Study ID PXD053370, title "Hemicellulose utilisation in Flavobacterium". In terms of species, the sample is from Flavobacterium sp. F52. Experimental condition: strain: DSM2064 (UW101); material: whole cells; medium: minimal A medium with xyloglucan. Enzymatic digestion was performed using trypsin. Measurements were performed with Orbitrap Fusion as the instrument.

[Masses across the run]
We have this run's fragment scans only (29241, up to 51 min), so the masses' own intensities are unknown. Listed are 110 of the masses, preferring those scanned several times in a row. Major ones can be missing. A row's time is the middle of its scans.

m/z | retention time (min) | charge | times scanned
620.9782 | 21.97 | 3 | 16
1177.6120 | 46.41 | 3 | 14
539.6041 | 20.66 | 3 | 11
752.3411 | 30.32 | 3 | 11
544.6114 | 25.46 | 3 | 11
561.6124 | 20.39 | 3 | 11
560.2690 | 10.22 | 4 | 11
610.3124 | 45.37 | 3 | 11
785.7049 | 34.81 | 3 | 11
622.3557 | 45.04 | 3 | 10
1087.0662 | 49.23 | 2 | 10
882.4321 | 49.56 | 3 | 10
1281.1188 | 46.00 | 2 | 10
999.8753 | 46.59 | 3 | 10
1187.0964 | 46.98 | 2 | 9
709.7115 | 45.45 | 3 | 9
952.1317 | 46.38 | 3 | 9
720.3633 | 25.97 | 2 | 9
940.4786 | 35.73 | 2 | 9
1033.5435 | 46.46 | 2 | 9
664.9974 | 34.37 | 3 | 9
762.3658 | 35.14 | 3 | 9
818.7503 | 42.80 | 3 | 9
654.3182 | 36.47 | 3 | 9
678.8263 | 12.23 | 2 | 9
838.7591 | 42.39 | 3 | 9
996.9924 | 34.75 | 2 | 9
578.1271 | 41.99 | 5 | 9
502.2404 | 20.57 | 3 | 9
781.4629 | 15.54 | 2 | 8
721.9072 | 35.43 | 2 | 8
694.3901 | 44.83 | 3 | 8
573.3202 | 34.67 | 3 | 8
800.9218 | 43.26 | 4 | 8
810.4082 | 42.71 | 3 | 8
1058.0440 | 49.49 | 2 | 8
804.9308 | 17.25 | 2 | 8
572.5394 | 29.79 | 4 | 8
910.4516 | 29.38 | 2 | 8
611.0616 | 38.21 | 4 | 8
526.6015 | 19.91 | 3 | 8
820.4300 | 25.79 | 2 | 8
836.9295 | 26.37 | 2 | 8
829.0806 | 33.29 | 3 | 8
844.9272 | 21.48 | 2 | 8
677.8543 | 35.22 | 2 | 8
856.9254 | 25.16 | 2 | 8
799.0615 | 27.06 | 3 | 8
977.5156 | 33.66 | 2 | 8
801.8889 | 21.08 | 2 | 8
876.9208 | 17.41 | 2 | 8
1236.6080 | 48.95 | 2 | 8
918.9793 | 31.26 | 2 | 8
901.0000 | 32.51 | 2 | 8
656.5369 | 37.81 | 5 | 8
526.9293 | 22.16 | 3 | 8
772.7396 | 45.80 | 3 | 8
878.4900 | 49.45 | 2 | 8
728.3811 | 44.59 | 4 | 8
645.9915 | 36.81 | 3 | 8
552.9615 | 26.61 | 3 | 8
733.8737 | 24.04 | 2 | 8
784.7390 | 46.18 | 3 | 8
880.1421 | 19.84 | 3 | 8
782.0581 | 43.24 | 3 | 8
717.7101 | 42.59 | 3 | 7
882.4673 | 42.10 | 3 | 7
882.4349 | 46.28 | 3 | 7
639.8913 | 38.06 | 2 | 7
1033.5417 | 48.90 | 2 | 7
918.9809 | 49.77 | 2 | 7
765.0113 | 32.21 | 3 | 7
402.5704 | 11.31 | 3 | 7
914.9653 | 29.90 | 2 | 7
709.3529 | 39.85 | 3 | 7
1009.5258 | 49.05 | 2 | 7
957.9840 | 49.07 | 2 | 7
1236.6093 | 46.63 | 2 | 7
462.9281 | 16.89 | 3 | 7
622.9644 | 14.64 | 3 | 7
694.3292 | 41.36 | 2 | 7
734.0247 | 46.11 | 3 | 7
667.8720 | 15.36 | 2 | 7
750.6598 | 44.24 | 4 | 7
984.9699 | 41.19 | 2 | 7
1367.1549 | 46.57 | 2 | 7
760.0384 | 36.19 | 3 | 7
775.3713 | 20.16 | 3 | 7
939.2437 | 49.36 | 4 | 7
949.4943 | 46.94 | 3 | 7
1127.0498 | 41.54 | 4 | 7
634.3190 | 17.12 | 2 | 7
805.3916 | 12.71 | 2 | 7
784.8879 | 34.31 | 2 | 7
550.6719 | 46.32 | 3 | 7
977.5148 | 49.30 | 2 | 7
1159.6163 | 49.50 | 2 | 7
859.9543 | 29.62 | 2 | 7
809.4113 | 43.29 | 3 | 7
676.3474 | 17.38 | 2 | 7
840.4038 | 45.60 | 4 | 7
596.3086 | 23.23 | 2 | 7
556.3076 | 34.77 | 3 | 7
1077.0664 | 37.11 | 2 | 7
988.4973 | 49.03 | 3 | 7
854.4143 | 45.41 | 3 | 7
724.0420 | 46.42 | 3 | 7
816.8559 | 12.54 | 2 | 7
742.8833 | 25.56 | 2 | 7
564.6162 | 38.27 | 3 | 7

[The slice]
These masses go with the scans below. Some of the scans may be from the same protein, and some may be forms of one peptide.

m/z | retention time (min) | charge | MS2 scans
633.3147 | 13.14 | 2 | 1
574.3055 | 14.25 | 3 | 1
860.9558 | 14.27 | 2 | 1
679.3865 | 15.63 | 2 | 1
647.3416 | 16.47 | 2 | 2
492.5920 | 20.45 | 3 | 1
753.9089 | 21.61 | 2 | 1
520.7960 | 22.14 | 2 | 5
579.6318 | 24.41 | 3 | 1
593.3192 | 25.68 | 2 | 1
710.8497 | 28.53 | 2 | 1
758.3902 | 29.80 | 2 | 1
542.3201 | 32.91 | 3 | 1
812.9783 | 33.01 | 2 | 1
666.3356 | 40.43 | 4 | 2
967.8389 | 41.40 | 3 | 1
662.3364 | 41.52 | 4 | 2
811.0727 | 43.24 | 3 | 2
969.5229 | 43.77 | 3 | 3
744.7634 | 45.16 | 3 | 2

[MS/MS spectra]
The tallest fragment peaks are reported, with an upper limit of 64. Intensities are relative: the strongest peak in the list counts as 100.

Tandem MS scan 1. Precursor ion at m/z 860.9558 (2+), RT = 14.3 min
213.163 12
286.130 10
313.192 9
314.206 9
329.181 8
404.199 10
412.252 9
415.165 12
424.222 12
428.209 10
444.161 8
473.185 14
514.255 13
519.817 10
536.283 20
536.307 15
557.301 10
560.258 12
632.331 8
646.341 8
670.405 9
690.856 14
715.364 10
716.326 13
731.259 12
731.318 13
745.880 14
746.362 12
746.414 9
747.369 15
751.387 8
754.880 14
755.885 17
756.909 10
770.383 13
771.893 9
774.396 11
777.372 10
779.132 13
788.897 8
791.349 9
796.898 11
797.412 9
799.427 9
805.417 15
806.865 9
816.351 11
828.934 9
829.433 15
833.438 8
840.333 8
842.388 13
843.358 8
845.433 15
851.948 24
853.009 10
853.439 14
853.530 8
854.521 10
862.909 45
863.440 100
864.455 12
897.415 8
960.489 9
Best hit: LVQAEKEKNEYLEK, probability 60% or none of these, probability 40%
Peak assignments:
  213.163 b2
  412.252 b4
  646.341 y10-H2O²⁺
  690.856 y11²⁺
  745.880 y12-H2O²⁺
  746.362 y12-NH3²⁺
  754.880 y12²⁺
  777.372 y6-H2O
  851.948 parent-H2O²⁺

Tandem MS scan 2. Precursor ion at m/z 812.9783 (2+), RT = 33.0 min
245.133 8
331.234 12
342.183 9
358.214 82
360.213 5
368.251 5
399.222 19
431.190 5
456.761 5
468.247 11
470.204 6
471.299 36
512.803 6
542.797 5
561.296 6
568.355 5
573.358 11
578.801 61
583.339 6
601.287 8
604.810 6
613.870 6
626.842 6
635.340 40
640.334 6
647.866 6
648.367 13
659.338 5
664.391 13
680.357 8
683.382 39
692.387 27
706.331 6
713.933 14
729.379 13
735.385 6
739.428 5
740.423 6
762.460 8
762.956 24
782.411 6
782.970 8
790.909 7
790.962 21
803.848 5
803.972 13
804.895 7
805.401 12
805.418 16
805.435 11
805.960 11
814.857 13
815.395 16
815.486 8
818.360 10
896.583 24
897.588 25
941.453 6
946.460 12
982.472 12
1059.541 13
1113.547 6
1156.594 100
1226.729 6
Best hit: TPVTSDKPIILEAIK, probability 99%
Peak assignments:
  331.234 y3
  399.222 b4
  468.247 b5-H2O
  573.358 y5
  583.339 b11²⁺
  601.287 b6
  613.870 y11²⁺
  647.866 b12²⁺
  664.391 y12²⁺
  683.382 b13²⁺
  713.933 y13²⁺
  729.379 b7
  762.460 y14²⁺
  803.972 parent-H2O²⁺
  896.583 y8
  897.588 y8 isotope
  1226.729 y11
Looks chimeric with: MLIIPIKDGENIDR (2+, m/z 813.95): b2 245.133, b3 358.214, b4 471.299, b5 568.355, y7 818.360, y8 946.460, y9 1059.541, y10 1156.594

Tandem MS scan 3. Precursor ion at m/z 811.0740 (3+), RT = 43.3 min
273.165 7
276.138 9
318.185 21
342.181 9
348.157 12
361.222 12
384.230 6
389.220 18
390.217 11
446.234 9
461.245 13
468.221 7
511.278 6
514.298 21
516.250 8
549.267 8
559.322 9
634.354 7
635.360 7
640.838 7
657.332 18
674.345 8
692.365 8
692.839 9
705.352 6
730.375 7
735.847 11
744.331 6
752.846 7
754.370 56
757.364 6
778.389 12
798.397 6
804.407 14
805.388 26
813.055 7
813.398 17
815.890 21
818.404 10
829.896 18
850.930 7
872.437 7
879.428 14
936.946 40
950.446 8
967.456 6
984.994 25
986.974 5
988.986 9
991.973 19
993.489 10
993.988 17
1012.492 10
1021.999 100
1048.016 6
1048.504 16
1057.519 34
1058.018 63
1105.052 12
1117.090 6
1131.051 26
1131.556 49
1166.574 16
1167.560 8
Best hit: VAFAGLDVFESEPKPEMAILMH, probability 90%
Protein: D-isomer specific 2-hydroxyacid dehydrogenase (NU08_3913, A0A444VTN4, Flavobacterium anhuiense)
Peak assignments:
  318.185 b3
  361.222 a4
  389.220 b4
  446.234 b5
  559.322 b6
  674.345 b7
  705.352 y19³⁺
  754.370 y20³⁺
  805.388 parent-NH3³⁺
  829.896 y14²⁺
  879.428 y15²⁺
  936.946 y16²⁺
  984.994 y17-NH3²⁺
  993.489 y17²⁺
  993.988 y17²⁺ isotope
  1021.999 y18²⁺
  1048.504 y19-H2O²⁺
  1057.519 y19²⁺
  1058.018 y19²⁺ isotope
  1131.051 y20²⁺
  1131.556 y20²⁺ isotope
  1166.574 y21²⁺

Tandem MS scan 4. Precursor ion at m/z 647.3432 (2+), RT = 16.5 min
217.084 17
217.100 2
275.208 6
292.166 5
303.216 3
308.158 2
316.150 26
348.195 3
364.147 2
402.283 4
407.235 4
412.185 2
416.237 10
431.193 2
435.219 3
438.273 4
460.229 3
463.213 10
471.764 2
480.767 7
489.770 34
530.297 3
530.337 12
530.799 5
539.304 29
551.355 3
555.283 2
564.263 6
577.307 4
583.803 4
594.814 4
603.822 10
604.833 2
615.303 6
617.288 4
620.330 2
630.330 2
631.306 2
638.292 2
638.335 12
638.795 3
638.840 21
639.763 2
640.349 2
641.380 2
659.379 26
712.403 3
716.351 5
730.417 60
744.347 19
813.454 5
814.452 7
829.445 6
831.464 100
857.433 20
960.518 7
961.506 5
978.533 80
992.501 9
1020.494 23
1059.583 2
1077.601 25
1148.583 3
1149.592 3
Best hit: SEVFTAEQVKR, probability 99%
Protein: Peptidase M1 membrane alanine aminopeptidase domain-containing protein (SAMN02927916_4467, A0ABY0M6K5, Flavobacterium anhuiense)
Peak assignments:
  217.084 b2
  303.216 y2
  316.150 b3
  402.283 y3
  407.235 y7-H2O²⁺
  416.237 y7²⁺
  435.219 a4
  463.213 b4
  480.767 y8-H2O²⁺
  489.770 y8²⁺
  530.297 y9-H2O²⁺
  530.337 y4
  530.799 y9-NH3²⁺
  539.304 y9²⁺
  564.263 b5
  594.814 y10-H2O²⁺
  603.822 y10²⁺
  617.288 b6-H2O
  638.335 parent-H2O²⁺
  641.380 y5-H2O
  659.379 y5
  712.403 y6-H2O
  730.417 y6
  813.454 y7-H2O
  831.464 y7
  960.518 y8-H2O
  961.506 y8-NH3
  978.533 y8
  1059.583 y9-H2O
  1077.601 y9
Looks chimeric with: RSEIEELYKK (2+, m/z 647.85): y2 275.208, y3 438.273, y4 551.355, b5 615.303, b6 744.347, b7 857.433, b8 1020.494, b9 1148.583

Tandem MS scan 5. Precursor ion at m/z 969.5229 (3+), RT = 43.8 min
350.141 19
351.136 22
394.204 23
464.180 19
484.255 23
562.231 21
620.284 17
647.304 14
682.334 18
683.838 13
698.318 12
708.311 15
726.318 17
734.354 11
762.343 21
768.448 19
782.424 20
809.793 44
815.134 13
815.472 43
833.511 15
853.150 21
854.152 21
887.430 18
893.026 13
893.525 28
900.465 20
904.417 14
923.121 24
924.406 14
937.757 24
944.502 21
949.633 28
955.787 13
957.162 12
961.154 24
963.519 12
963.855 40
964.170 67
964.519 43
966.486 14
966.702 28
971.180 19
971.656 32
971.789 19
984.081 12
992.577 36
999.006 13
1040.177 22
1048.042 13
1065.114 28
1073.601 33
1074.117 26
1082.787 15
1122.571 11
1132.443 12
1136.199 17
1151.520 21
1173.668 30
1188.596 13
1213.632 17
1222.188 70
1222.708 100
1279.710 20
Best hit: GEYNPSLYPTQLIKPVSGELVFLVDK, probability 90%
Peak assignments:
  350.141 b3
  464.180 b4
  833.511 y7
  853.150 y23³⁺
  893.026 y16²⁺
  893.525 y16²⁺ isotope
  924.406 b8
  944.502 b17²⁺
  963.519 parent-H2O³⁺
  963.855 parent-NH3³⁺
  1065.114 y19-NH3²⁺
  1073.601 y19²⁺
  1173.668 y21²⁺
  1222.188 y22²⁺

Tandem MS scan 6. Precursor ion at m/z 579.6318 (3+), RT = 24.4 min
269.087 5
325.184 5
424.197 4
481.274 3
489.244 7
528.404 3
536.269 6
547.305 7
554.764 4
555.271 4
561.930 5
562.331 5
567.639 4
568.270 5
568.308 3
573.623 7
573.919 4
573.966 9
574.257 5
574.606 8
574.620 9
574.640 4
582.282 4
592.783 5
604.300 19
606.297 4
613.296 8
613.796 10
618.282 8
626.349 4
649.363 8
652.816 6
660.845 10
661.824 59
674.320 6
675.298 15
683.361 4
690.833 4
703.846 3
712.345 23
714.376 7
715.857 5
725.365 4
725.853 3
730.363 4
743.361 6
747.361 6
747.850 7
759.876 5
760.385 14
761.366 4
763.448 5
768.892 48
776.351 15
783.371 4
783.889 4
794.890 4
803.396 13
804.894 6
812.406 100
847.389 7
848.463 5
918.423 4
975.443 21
Best hit: ISLTPHIGAATGEAQDR, probability 99%
Protein: D-isomer specific 2-hydroxyacid dehydrogenase (NU08_3913, A0A444VTN4, Flavobacterium anhuiense)
Peak assignments:
  325.184 b6²⁺
  424.197 y8²⁺
  481.274 b10²⁺
  489.244 y4
  573.623 parent-H2O³⁺
  613.296 y12²⁺
  613.796 y12²⁺ isotope
  618.282 y5
  649.363 b6
  652.816 y13-H2O²⁺
  661.824 y13²⁺
  675.298 y6
  712.345 y14²⁺
  715.857 b15-NH3²⁺
  759.876 y15-H2O²⁺
  768.892 y15²⁺
  776.351 y7
  803.396 y16-H2O²⁺
  812.406 y16²⁺
  847.389 y8
  918.423 y9
  975.443 y10

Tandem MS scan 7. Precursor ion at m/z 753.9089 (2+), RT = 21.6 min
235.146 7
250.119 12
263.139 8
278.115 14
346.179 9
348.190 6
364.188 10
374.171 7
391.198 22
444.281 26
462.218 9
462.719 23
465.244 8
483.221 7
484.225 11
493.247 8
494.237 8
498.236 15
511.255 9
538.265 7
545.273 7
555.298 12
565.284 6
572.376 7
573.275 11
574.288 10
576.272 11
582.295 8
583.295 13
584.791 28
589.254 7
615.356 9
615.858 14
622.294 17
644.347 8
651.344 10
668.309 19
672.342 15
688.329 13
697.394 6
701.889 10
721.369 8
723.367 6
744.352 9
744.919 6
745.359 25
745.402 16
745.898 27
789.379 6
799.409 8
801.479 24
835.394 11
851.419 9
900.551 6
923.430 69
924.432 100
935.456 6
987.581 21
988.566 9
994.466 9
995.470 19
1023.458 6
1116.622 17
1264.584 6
Best hit: NYLESVTQKPTVK, probability 99%
Peak assignments:
  250.119 a2
  278.115 b2
  374.171 b3-NH3
  391.198 b3
  444.281 y4
  572.376 y5
  589.254 b5-H2O
  615.356 y11²⁺
  615.858 y11²⁺ isotope
  672.342 b12-NH3²⁺
  688.329 b6-H2O
  745.402 parent-NH3²⁺
  745.898 parent-NH3²⁺ isotope
  789.379 b7-H2O
  801.479 y7
  900.551 y8
  935.456 b8
  987.581 y9
  1116.622 y10
Looks chimeric with: YVTFAPSAPGHDSR (2+, m/z 752.86): b2 263.139, b3 364.188, b4 511.255, b5 582.295, y6 668.309, y9 923.430, y10 994.466

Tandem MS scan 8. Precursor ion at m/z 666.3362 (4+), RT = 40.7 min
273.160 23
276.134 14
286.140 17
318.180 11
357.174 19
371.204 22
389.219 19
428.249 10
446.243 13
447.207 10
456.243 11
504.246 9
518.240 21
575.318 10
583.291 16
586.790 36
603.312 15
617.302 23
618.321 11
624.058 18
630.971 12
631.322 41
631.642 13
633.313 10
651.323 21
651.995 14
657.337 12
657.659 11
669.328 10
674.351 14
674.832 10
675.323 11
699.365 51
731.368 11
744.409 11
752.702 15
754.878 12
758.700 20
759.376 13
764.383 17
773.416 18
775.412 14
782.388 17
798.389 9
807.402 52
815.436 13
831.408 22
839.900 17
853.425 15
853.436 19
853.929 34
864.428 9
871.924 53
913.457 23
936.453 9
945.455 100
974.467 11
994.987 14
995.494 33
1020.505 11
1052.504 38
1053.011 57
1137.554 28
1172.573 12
Relative to scan 3, the neutral mass is about 231.12 Da heavier. Shared peaks include that scan's b3, b4, b5 and b7. Moved by the same mass, divided by the ion's charge: that scan's y14²⁺ to 945.455 (y16²⁺ here), y15²⁺ to 994.987 (y17²⁺ here), y16²⁺ to 1052.504 (y18²⁺ here), y18²⁺ to 1137.554 (y20²⁺ here), y19³⁺ to 782.388 (y21³⁺ here).
Best hit: VAFAGLDVFESEPKPEMAILM[Oxidation]HSK, probability 99%
Protein: D-isomer specific 2-hydroxyacid dehydrogenase (NU08_3913, A0A444VTN4, Flavobacterium anhuiense)
Peak assignments:
  276.134 internal FAG
  286.140 internal GLD
  318.180 b3
  357.174 internal AGLD
  371.204 y3
  389.219 b4
  446.243 b5
  518.240 y4
  583.291 internal PKPEM
  586.790 y10²⁺
  631.322 y5
  674.351 b7
  699.365 y12²⁺
  744.409 y6
  754.878 y13-H2O²⁺
  758.700 y20³⁺
  773.416 b8
  782.388 y21³⁺
  798.389 y14-H2O²⁺
  807.402 y14²⁺
  815.436 y7
  831.408 y22³⁺
  871.924 y15²⁺
  913.457 y16-CH4SO²⁺
  936.453 y16-H2O²⁺
  945.455 y16²⁺
  994.987 y17²⁺
  995.494 y17²⁺ isotope
  1020.505 y18-CH4SO²⁺
  1052.504 y18²⁺
  1053.011 y18²⁺ isotope
  1137.554 y20²⁺
  1172.573 y10

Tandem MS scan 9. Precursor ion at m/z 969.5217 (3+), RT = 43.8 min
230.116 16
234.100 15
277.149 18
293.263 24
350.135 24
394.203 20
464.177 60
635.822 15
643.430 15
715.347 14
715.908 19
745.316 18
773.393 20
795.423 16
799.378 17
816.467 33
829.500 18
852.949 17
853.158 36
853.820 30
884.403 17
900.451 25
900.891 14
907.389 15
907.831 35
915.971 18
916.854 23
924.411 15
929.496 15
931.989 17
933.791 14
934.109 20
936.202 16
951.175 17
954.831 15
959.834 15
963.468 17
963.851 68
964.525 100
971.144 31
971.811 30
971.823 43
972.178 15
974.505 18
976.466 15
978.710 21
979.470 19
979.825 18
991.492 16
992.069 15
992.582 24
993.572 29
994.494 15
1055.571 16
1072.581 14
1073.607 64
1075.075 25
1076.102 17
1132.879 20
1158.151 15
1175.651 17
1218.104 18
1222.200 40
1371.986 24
The same precursor as scan 5 and at about the same time. Shared peaks include scan 5's b3, b4, b8, y19²⁺ and y22²⁺.
Best hit: GEYNPSLYPTQLIKPVSGELVFLVDK, probability 60% or none of these, probability 40%
Peak assignments:
  350.135 b3
  464.177 b4
  715.908 y13²⁺
  907.389 b8-NH3
  924.411 b8
  963.851 parent-NH3³⁺
  992.069 y18²⁺
  1073.607 y19²⁺
  1222.200 y22²⁺

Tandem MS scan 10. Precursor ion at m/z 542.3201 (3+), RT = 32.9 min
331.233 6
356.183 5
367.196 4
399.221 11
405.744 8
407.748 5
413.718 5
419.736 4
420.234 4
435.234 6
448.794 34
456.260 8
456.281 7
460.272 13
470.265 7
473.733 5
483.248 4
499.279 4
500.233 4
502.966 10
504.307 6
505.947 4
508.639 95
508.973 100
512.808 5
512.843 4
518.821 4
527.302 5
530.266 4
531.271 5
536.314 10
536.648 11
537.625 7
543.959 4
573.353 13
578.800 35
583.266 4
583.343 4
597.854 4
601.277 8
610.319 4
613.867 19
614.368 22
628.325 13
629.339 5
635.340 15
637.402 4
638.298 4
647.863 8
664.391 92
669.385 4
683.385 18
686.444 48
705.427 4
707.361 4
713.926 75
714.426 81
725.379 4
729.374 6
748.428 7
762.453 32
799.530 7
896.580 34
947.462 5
The same neutral mass as scan 2, at another charge and at about the same time. Recurring here: that scan's b13²⁺, y3, y5, y8, y11²⁺, y12²⁺, y13²⁺ and y14²⁺.
Best hit: TPVTSDKPIILEAIK, probability 99%
Peak assignments:
  331.233 y3
  356.183 b7-H2O²⁺
  399.221 b4
  413.718 b8²⁺
  448.794 y8²⁺
  460.272 y4
  470.265 b9²⁺
  500.233 internal PVTSD
  508.639 y14³⁺
  508.973 y14³⁺ isotope
  512.843 y9²⁺
  536.314 parent-H2O³⁺
  536.648 parent-NH3³⁺
  573.353 y5
  583.266 b6-H2O
  583.343 b11²⁺
  601.277 b6
  613.867 y11²⁺
  614.368 y11²⁺ isotope
  628.325 internal PVTSDK
  647.863 b12²⁺
  664.391 y12²⁺
  683.385 b13²⁺
  686.444 y6
  713.926 y13²⁺
  714.426 y13²⁺ isotope
  729.374 b7
  762.453 y14²⁺
  799.530 y7
  896.580 y8

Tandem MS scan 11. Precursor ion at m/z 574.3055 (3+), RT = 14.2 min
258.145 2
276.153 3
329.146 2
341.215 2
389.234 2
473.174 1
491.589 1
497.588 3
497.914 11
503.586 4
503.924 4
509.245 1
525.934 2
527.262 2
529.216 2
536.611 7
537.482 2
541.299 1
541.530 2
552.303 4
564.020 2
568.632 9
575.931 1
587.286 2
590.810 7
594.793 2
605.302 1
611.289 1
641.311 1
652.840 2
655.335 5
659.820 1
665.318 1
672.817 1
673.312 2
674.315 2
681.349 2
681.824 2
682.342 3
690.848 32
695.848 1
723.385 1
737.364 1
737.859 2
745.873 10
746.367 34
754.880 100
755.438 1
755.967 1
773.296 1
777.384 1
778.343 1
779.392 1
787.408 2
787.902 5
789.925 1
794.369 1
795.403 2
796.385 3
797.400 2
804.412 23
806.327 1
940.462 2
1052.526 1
Best hit: LVQAEKEKNEYLEK, probability 99%
Peak assignments:
  258.145 y2-H2O
  276.153 y2
  329.146 internal QAE
  341.215 b3
  389.234 y3
  503.586 y12³⁺
  503.924 y12³⁺ isotope
  536.611 y13³⁺
  541.299 b5
  552.303 y4
  568.632 parent-NH3³⁺
  590.810 y9²⁺
  655.335 y10²⁺
  681.349 y5
  682.342 y11-NH3²⁺
  690.848 y11²⁺
  723.385 b12²⁺
  745.873 y12-H2O²⁺
  746.367 y12-NH3²⁺
  754.880 y12²⁺
  777.384 y6-H2O
  779.392 b13-NH3²⁺
  787.902 b13²⁺
  795.403 y6
  804.412 y13²⁺
  1052.526 y8

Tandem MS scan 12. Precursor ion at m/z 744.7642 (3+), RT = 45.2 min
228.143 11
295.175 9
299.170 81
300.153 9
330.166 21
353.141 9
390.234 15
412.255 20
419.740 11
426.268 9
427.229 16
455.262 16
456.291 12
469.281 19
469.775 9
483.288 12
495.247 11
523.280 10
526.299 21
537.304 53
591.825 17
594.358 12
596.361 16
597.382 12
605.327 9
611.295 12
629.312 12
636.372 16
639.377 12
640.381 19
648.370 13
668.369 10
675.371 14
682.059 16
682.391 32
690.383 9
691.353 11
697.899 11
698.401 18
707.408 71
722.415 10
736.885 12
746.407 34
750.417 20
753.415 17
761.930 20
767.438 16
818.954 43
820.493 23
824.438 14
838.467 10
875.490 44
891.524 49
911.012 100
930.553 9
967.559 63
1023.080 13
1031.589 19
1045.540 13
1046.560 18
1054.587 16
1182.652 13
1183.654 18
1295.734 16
Best hit: AVQIALNQVLGAYAIAVFDKK, probability 99%
Peak assignments:
  299.170 b3
  390.234 y3
  412.255 b4
  426.268 internal QIAL
  427.229 internal ALNQ
  455.262 internal LNQV
  483.288 b5
  537.304 y4
  591.825 y11²⁺
  636.372 y5
  639.377 y12-H2O²⁺
  648.370 y12²⁺
  690.383 y6-NH3
  697.899 y13²⁺
  698.401 y13²⁺ isotope
  707.408 y6
  753.415 y14-NH3²⁺
  761.930 y14²⁺
  818.954 y15²⁺
  820.493 y7
  838.467 b8
  875.490 y16²⁺
  891.524 y8
  911.012 y17²⁺
  967.559 y18²⁺
  1023.080 y19-NH3²⁺
  1031.589 y19²⁺
  1054.587 y9
  1182.652 y11
  1183.654 y11 isotope
  1295.734 y12

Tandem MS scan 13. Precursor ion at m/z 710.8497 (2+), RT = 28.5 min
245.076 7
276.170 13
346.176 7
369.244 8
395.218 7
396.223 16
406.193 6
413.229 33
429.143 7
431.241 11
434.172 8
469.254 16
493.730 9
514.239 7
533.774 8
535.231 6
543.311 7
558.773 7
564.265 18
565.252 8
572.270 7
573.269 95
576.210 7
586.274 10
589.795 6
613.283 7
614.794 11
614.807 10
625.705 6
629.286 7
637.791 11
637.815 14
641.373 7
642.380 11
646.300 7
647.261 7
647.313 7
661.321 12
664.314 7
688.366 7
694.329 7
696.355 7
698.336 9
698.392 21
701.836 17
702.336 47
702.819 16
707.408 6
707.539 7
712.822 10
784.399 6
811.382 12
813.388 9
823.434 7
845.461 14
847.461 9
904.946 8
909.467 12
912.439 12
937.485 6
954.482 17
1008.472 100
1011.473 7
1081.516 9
Best hit: FKHPTPEDFFR, probability 90%
Protein: Peptidase M1 membrane alanine aminopeptidase domain-containing protein (SAMN02927916_4467, A0ABY0M6K5, Flavobacterium anhuiense)
Peak assignments:
  245.076 internal ED
  276.170 b2
  346.176 b6-NH3²⁺
  395.218 b3-H2O
  413.229 b3
  469.254 y3
  564.265 y9-H2O²⁺
  573.269 y9²⁺
  614.794 b10-H2O²⁺
  702.336 parent-NH3²⁺
  1008.472 y8
  1081.516 b9-H2O

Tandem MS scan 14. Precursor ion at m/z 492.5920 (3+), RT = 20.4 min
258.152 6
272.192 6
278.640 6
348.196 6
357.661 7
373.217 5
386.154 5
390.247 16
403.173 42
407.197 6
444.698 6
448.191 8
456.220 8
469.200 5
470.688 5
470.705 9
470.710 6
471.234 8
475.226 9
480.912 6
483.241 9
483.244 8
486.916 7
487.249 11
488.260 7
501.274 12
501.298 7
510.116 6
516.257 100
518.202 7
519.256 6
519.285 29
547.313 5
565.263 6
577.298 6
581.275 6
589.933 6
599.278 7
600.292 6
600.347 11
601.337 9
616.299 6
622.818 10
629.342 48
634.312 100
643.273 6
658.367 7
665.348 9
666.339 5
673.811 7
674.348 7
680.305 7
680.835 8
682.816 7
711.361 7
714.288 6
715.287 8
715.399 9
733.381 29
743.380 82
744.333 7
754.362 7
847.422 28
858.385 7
Best hit: RMDILNVDESKR, probability 99%
Peak assignments:
  373.217 y3-NH3
  390.247 y3
  403.173 b3
  486.916 parent-NH3³⁺
  487.249 parent-NH3³⁺ isotope
  488.260 a4
  501.274 y4-H2O
  516.257 b4
  519.285 y4
  616.299 y5-H2O
  629.342 b5
  634.312 y5
  733.381 y6
  743.380 b6
  847.422 y7

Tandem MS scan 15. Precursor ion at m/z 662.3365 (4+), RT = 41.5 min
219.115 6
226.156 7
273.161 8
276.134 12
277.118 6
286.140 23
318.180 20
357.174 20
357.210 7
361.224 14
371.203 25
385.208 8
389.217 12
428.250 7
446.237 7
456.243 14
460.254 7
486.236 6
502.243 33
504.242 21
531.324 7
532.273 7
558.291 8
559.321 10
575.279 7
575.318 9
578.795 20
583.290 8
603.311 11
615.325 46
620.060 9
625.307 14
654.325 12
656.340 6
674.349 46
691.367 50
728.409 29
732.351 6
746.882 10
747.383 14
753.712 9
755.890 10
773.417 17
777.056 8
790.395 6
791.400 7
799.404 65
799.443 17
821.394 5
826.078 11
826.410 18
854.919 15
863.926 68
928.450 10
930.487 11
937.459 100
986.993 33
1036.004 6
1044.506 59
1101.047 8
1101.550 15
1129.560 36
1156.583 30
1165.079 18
Relative to scan 8, this peptide measures about 16.00 Da lighter. Shared peaks include that scan's b3, b4, b5, b7, b8 and y3. Shifted by that mass: scan 8's y4 to 502.243, y5 to 615.325, y6 to 728.409, y7 to 799.443, y10 to 1156.583.
Best hit: VAFAGLDVFESEPKPEMAILMHSK, probability 99%
Protein: D-isomer specific 2-hydroxyacid dehydrogenase (NU08_3913, A0A444VTN4, Flavobacterium anhuiense)
Peak assignments:
  226.156 internal PK
  276.134 internal FAG
  277.118 internal FE
  286.140 internal GLD
  318.180 b3
  357.174 internal AGLD
  361.224 a4
  371.203 y3
  385.208 internal GLDV
  389.217 b4
  446.237 b5
  486.236 internal KPEM
  502.243 y4
  531.324 a6
  559.321 b6
  578.795 y10²⁺
  583.290 internal PKPEM
  615.325 y5
  625.307 y16³⁺
  654.325 internal PKPEMA
  656.340 b7-H2O
  674.349 b7
  691.367 y12²⁺
  728.409 y6
  746.882 y13-H2O²⁺
  747.383 y13-NH3²⁺
  755.890 y13²⁺
  773.417 b8
  777.056 y21³⁺
  790.395 y14-H2O²⁺
  799.404 y14²⁺
  799.443 y7
  826.078 y22³⁺
  826.410 y22³⁺ isotope
  854.919 y15-H2O²⁺
  863.926 y15²⁺
  928.450 y16-H2O²⁺
  930.487 y8
  937.459 y16²⁺
  986.993 y17²⁺
  1044.506 y18²⁺
  1101.047 y19²⁺
  1101.550 y19²⁺ isotope
  1129.560 y20²⁺
  1156.583 y10
  1165.079 y21²⁺

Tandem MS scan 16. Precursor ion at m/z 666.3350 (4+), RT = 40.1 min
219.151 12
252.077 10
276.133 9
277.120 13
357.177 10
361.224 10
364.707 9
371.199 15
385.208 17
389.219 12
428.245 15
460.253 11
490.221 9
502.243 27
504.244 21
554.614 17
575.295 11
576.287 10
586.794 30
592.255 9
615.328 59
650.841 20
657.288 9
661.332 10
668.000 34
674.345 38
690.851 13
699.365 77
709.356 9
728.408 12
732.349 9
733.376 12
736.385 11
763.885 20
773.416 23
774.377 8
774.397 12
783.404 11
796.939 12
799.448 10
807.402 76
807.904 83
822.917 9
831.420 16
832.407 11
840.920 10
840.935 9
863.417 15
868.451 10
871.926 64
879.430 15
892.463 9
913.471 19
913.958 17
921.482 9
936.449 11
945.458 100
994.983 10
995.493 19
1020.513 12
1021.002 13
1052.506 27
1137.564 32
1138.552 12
Same precursor as scan 8. A modification may sit on another residue here, which would move the fragments between the two sites. The peaks in common include scan 8's y12²⁺, y14²⁺, y15²⁺, y16²⁺, y17²⁺, y18²⁺, y20²⁺ and y22³⁺.
Best hit: VAFAGLDVFESEPKPEM[Oxidation]AILMHSK, probability 99%
Protein: D-isomer specific 2-hydroxyacid dehydrogenase (NU08_3913, A0A444VTN4, Flavobacterium anhuiense)
Peak assignments:
  276.133 internal FAG
  277.120 internal FE
  357.177 internal AGLD
  361.224 a4
  364.707 y6²⁺
  371.199 y3
  385.208 internal GLDV
  389.219 b4
  502.243 y4
  586.794 y10²⁺
  615.328 y5
  650.841 y11²⁺
  674.345 b7
  690.851 y12-NH3²⁺
  699.365 y12²⁺
  728.408 y6
  763.885 y13²⁺
  773.416 b8
  799.448 y7
  807.402 y14²⁺
  807.904 y14²⁺ isotope
  831.420 y22³⁺
  863.417 y15-NH3²⁺
  871.926 y15²⁺
  936.449 y16-H2O²⁺
  945.458 y16²⁺
  994.983 y17²⁺
  995.493 y17²⁺ isotope
  1020.513 y18-CH4SO²⁺
  1052.506 y18²⁺
  1137.564 y20²⁺

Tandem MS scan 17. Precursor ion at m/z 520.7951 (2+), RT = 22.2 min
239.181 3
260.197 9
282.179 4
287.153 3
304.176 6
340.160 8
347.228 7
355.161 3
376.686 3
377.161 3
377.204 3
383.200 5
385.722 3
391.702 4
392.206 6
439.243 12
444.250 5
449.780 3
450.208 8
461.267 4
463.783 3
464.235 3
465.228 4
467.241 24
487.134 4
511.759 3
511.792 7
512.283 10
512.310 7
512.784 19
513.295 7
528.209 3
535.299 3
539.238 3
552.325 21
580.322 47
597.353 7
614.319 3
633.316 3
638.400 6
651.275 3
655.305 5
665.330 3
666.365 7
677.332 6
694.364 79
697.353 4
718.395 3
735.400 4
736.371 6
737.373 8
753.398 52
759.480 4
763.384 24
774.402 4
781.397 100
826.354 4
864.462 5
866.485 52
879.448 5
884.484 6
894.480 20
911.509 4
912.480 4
Best hit: RFYINSLK, probability 99%
Peak assignments:
  260.197 y2
  287.153 b2-NH3
  304.176 b2
  347.228 y3
  439.243 a3
  450.208 b3-NH3
  461.267 y4
  467.241 b3
  511.792 parent-H2O²⁺
  512.283 parent-NH3²⁺
  552.325 a4
  580.322 b4
  666.365 a5
  677.332 b5-NH3
  694.364 b5
  753.398 a6
  763.384 b6-H2O
  781.397 b6
  866.485 a7
  884.484 y7
  894.480 b7

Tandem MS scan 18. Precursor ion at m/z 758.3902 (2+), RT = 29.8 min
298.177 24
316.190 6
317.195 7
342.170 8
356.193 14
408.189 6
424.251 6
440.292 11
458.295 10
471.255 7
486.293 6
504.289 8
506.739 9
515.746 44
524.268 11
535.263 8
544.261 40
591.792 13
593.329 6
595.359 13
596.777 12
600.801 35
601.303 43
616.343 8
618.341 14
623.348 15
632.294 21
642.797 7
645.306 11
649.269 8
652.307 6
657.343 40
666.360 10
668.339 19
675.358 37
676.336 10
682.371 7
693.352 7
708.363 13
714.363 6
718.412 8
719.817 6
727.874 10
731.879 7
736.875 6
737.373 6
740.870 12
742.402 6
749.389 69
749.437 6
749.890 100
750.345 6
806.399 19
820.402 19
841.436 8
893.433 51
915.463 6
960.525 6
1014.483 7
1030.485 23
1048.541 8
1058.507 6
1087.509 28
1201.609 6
Best hit: TTILGHSMGGMLAAR, probability 99%
Peak assignments:
  298.177 b3-H2O
  316.190 b3
  317.195 y3
  458.295 a5
  486.293 b5
  506.739 y10-H2O²⁺
  515.746 y10²⁺
  535.263 y11-H2O²⁺
  544.261 y11²⁺
  591.792 y12-H2O²⁺
  595.359 a6
  600.801 y12²⁺
  601.303 y6-NH3
  618.341 y6
  623.348 b6
  657.343 y13²⁺
  675.358 y7
  749.389 parent-H2O²⁺
  749.890 parent-NH3²⁺
  806.399 y8
  841.436 b8
  893.433 y9
  1030.485 y10
  1087.509 y11

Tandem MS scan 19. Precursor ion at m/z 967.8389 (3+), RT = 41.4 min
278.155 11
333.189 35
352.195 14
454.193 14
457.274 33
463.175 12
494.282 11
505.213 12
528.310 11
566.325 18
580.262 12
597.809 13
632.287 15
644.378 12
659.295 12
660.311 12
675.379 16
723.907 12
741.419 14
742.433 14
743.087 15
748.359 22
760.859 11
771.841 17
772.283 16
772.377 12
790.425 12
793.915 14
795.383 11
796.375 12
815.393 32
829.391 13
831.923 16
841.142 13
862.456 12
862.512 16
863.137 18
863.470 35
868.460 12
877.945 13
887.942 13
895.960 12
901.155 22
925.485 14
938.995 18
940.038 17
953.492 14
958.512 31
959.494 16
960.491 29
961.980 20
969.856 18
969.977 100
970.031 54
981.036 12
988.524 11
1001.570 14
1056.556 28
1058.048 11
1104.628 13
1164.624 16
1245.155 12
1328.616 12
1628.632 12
Best hit: EADFITLHVPAQDGYIIGEKELAIMK, probability 90%
Protein: D-isomer specific 2-hydroxyacid dehydrogenase (NU08_3913, A0A444VTN4, Flavobacterium anhuiense)
Peak assignments:
  278.155 y2
  463.175 b4
  566.325 y10²⁺
  597.809 b11²⁺
  659.295 b6-H2O
  723.907 y13-H2O²⁺
  772.377 b7-H2O
  790.425 y14²⁺
  829.391 b15²⁺
  961.980 b18-H2O²⁺
  1056.556 y19²⁺

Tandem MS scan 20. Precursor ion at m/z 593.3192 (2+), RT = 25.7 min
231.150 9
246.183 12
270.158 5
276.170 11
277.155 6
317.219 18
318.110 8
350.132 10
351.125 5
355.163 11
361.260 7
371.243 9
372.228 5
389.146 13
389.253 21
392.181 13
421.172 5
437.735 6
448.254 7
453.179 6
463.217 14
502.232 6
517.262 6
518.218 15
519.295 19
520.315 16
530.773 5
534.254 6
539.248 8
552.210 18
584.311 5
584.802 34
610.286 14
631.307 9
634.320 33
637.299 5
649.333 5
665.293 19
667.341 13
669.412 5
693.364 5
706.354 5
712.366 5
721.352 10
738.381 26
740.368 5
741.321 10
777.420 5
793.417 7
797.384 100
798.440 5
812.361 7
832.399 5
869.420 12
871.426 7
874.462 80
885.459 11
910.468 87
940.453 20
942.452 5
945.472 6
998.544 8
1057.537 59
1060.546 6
Best hit: KFIYDAMAVK, probability 99%
Protein: Peptidase M1 membrane alanine aminopeptidase domain-containing protein (SAMN02927916_4467, A0ABY0M6K5, Flavobacterium anhuiense)
Peak assignments:
  246.183 y2
  276.170 b2
  277.155 internal IY
  317.219 y3
  318.110 internal DAM
  350.132 internal YDA
  361.260 a3
  371.243 b3-H2O
  372.228 b3-NH3
  389.146 internal DAMA
  389.253 b3
  392.181 internal IYD
  448.254 y4
  463.217 internal IYDA
  519.295 y5
  539.248 internal FIYD
  584.311 parent-H2O²⁺
  584.802 parent-NH3²⁺
  634.320 y6
  649.333 b5-H2O
  667.341 b5
  721.352 b6-NH3
  738.381 b6
  797.384 y7
  869.420 b7
  910.468 y8
  940.453 b8
  1057.537 y9

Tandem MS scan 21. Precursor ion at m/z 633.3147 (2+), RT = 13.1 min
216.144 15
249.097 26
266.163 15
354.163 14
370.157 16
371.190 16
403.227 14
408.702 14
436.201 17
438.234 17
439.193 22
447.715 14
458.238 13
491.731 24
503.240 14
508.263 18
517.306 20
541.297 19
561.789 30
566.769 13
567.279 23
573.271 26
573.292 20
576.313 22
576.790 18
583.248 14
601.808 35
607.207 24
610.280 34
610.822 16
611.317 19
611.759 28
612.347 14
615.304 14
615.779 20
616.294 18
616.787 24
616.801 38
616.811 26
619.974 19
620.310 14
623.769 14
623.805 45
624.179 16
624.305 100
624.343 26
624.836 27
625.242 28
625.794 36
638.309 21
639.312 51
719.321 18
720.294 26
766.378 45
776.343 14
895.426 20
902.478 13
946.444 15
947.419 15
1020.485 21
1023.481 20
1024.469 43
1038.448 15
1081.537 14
Best hit: QLEQQAEYQK as its M+1 isotope, probability 98%
Peak assignments:
  354.163 b3-NH3
  371.190 b3
  438.234 y3
  447.715 y7²⁺
  503.240 y8-H2O²⁺
  567.279 y4
  610.280 b5-NH3
  620.310 y5-H2O
  623.805 parent-H2O²⁺
  624.305 parent-NH3²⁺
  638.309 y5
  639.312 y5 isotope
  766.378 y6
  1023.481 y8

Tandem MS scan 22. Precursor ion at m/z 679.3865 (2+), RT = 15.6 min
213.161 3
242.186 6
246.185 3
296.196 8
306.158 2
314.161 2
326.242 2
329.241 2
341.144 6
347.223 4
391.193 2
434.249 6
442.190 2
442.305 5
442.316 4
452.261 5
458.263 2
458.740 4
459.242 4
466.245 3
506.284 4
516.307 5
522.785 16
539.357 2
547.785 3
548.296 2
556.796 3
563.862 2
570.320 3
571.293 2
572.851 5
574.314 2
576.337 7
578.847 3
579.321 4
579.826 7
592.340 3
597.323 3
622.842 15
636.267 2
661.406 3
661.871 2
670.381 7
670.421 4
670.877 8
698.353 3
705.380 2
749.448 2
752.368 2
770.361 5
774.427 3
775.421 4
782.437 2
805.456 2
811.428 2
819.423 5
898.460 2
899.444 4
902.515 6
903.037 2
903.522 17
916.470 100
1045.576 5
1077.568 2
Best hit: ISLKPNETQTVK, probability 99%
Peak assignments:
  242.186 internal LK
  246.185 y2
  296.196 b3-H2O
  341.144 internal PNE
  347.223 y3
  442.190 internal PNET
  442.305 b4
  458.263 y4-NH3
  458.740 y8²⁺
  459.242 y8²⁺ isotope
  506.284 b9²⁺
  522.785 y9²⁺
  539.357 b5
  547.785 b10-H2O²⁺
  548.296 b10-NH3²⁺
  556.796 b10²⁺
  570.320 y10-H2O²⁺
  576.337 y5
  579.321 y10²⁺
  597.323 b11-H2O²⁺
  622.842 y11²⁺
  670.381 parent-H2O²⁺
  670.877 parent-NH3²⁺
  705.380 y6
  782.437 b7
  819.423 y7
  898.460 y8-H2O
  899.444 y8-NH3
  916.470 y8

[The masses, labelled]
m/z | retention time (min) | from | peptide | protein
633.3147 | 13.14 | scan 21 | QLEQQAEYQK as its M+1 isotope | -
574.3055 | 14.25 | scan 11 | LVQAEKEKNEYLEK | -
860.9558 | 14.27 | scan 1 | LVQAEKEKNEYLEK (uncertain) | -
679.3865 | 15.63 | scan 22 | ISLKPNETQTVK | -
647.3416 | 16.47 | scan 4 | SEVFTAEQVKR | Peptidase M1 membrane alanine aminopeptidase domain-containing protein (A0ABY0M6K5)
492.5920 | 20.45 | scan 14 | RMDILNVDESKR | -
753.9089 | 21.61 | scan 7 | NYLESVTQKPTVK | -
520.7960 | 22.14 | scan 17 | RFYINSLK | -
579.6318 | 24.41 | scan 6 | ISLTPHIGAATGEAQDR | D-isomer specific 2-hydroxyacid dehydrogenase (A0A444VTN4)
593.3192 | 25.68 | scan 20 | KFIYDAMAVK | Peptidase M1 membrane alanine aminopeptidase domain-containing protein (A0ABY0M6K5)
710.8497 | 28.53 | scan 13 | FKHPTPEDFFR | Peptidase M1 membrane alanine aminopeptidase domain-containing protein (A0ABY0M6K5)
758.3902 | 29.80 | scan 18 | TTILGHSMGGMLAAR | -
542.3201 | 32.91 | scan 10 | TPVTSDKPIILEAIK | -
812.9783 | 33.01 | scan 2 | TPVTSDKPIILEAIK | -
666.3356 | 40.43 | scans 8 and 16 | VAFAGLDVFESEPKPEMAILM[Oxidation]HSK | D-isomer specific 2-hydroxyacid dehydrogenase (A0A444VTN4)
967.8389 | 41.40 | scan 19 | EADFITLHVPAQDGYIIGEKELAIMK | D-isomer specific 2-hydroxyacid dehydrogenase (A0A444VTN4)
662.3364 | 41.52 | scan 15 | VAFAGLDVFESEPKPEMAILMHSK | D-isomer specific 2-hydroxyacid dehydrogenase (A0A444VTN4)
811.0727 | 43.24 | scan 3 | VAFAGLDVFESEPKPEMAILMH | D-isomer specific 2-hydroxyacid dehydrogenase (A0A444VTN4)
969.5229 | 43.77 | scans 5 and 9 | GEYNPSLYPTQLIKPVSGELVFLVDK | -
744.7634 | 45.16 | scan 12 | AVQIALNQVLGAYAIAVFDKK | -

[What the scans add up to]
- Scans 3, 6, 8, 15, 16 and 19: 4 peptides of D-isomer specific 2-hydroxyacid dehydrogenase (NU08_3913, A0A444VTN4, Flavobacterium anhuiense). These scans cover residues 209-234 and 262-302 of its 316 residues.
- Scans 4, 13 and 20: 3 peptides of Peptidase M1 membrane alanine aminopeptidase domain-containing protein (SAMN02927916_4467, A0ABY0M6K5, Flavobacterium anhuiense). These scans cover residues 271-281, 332-341 and 543-553 of its 747 residues.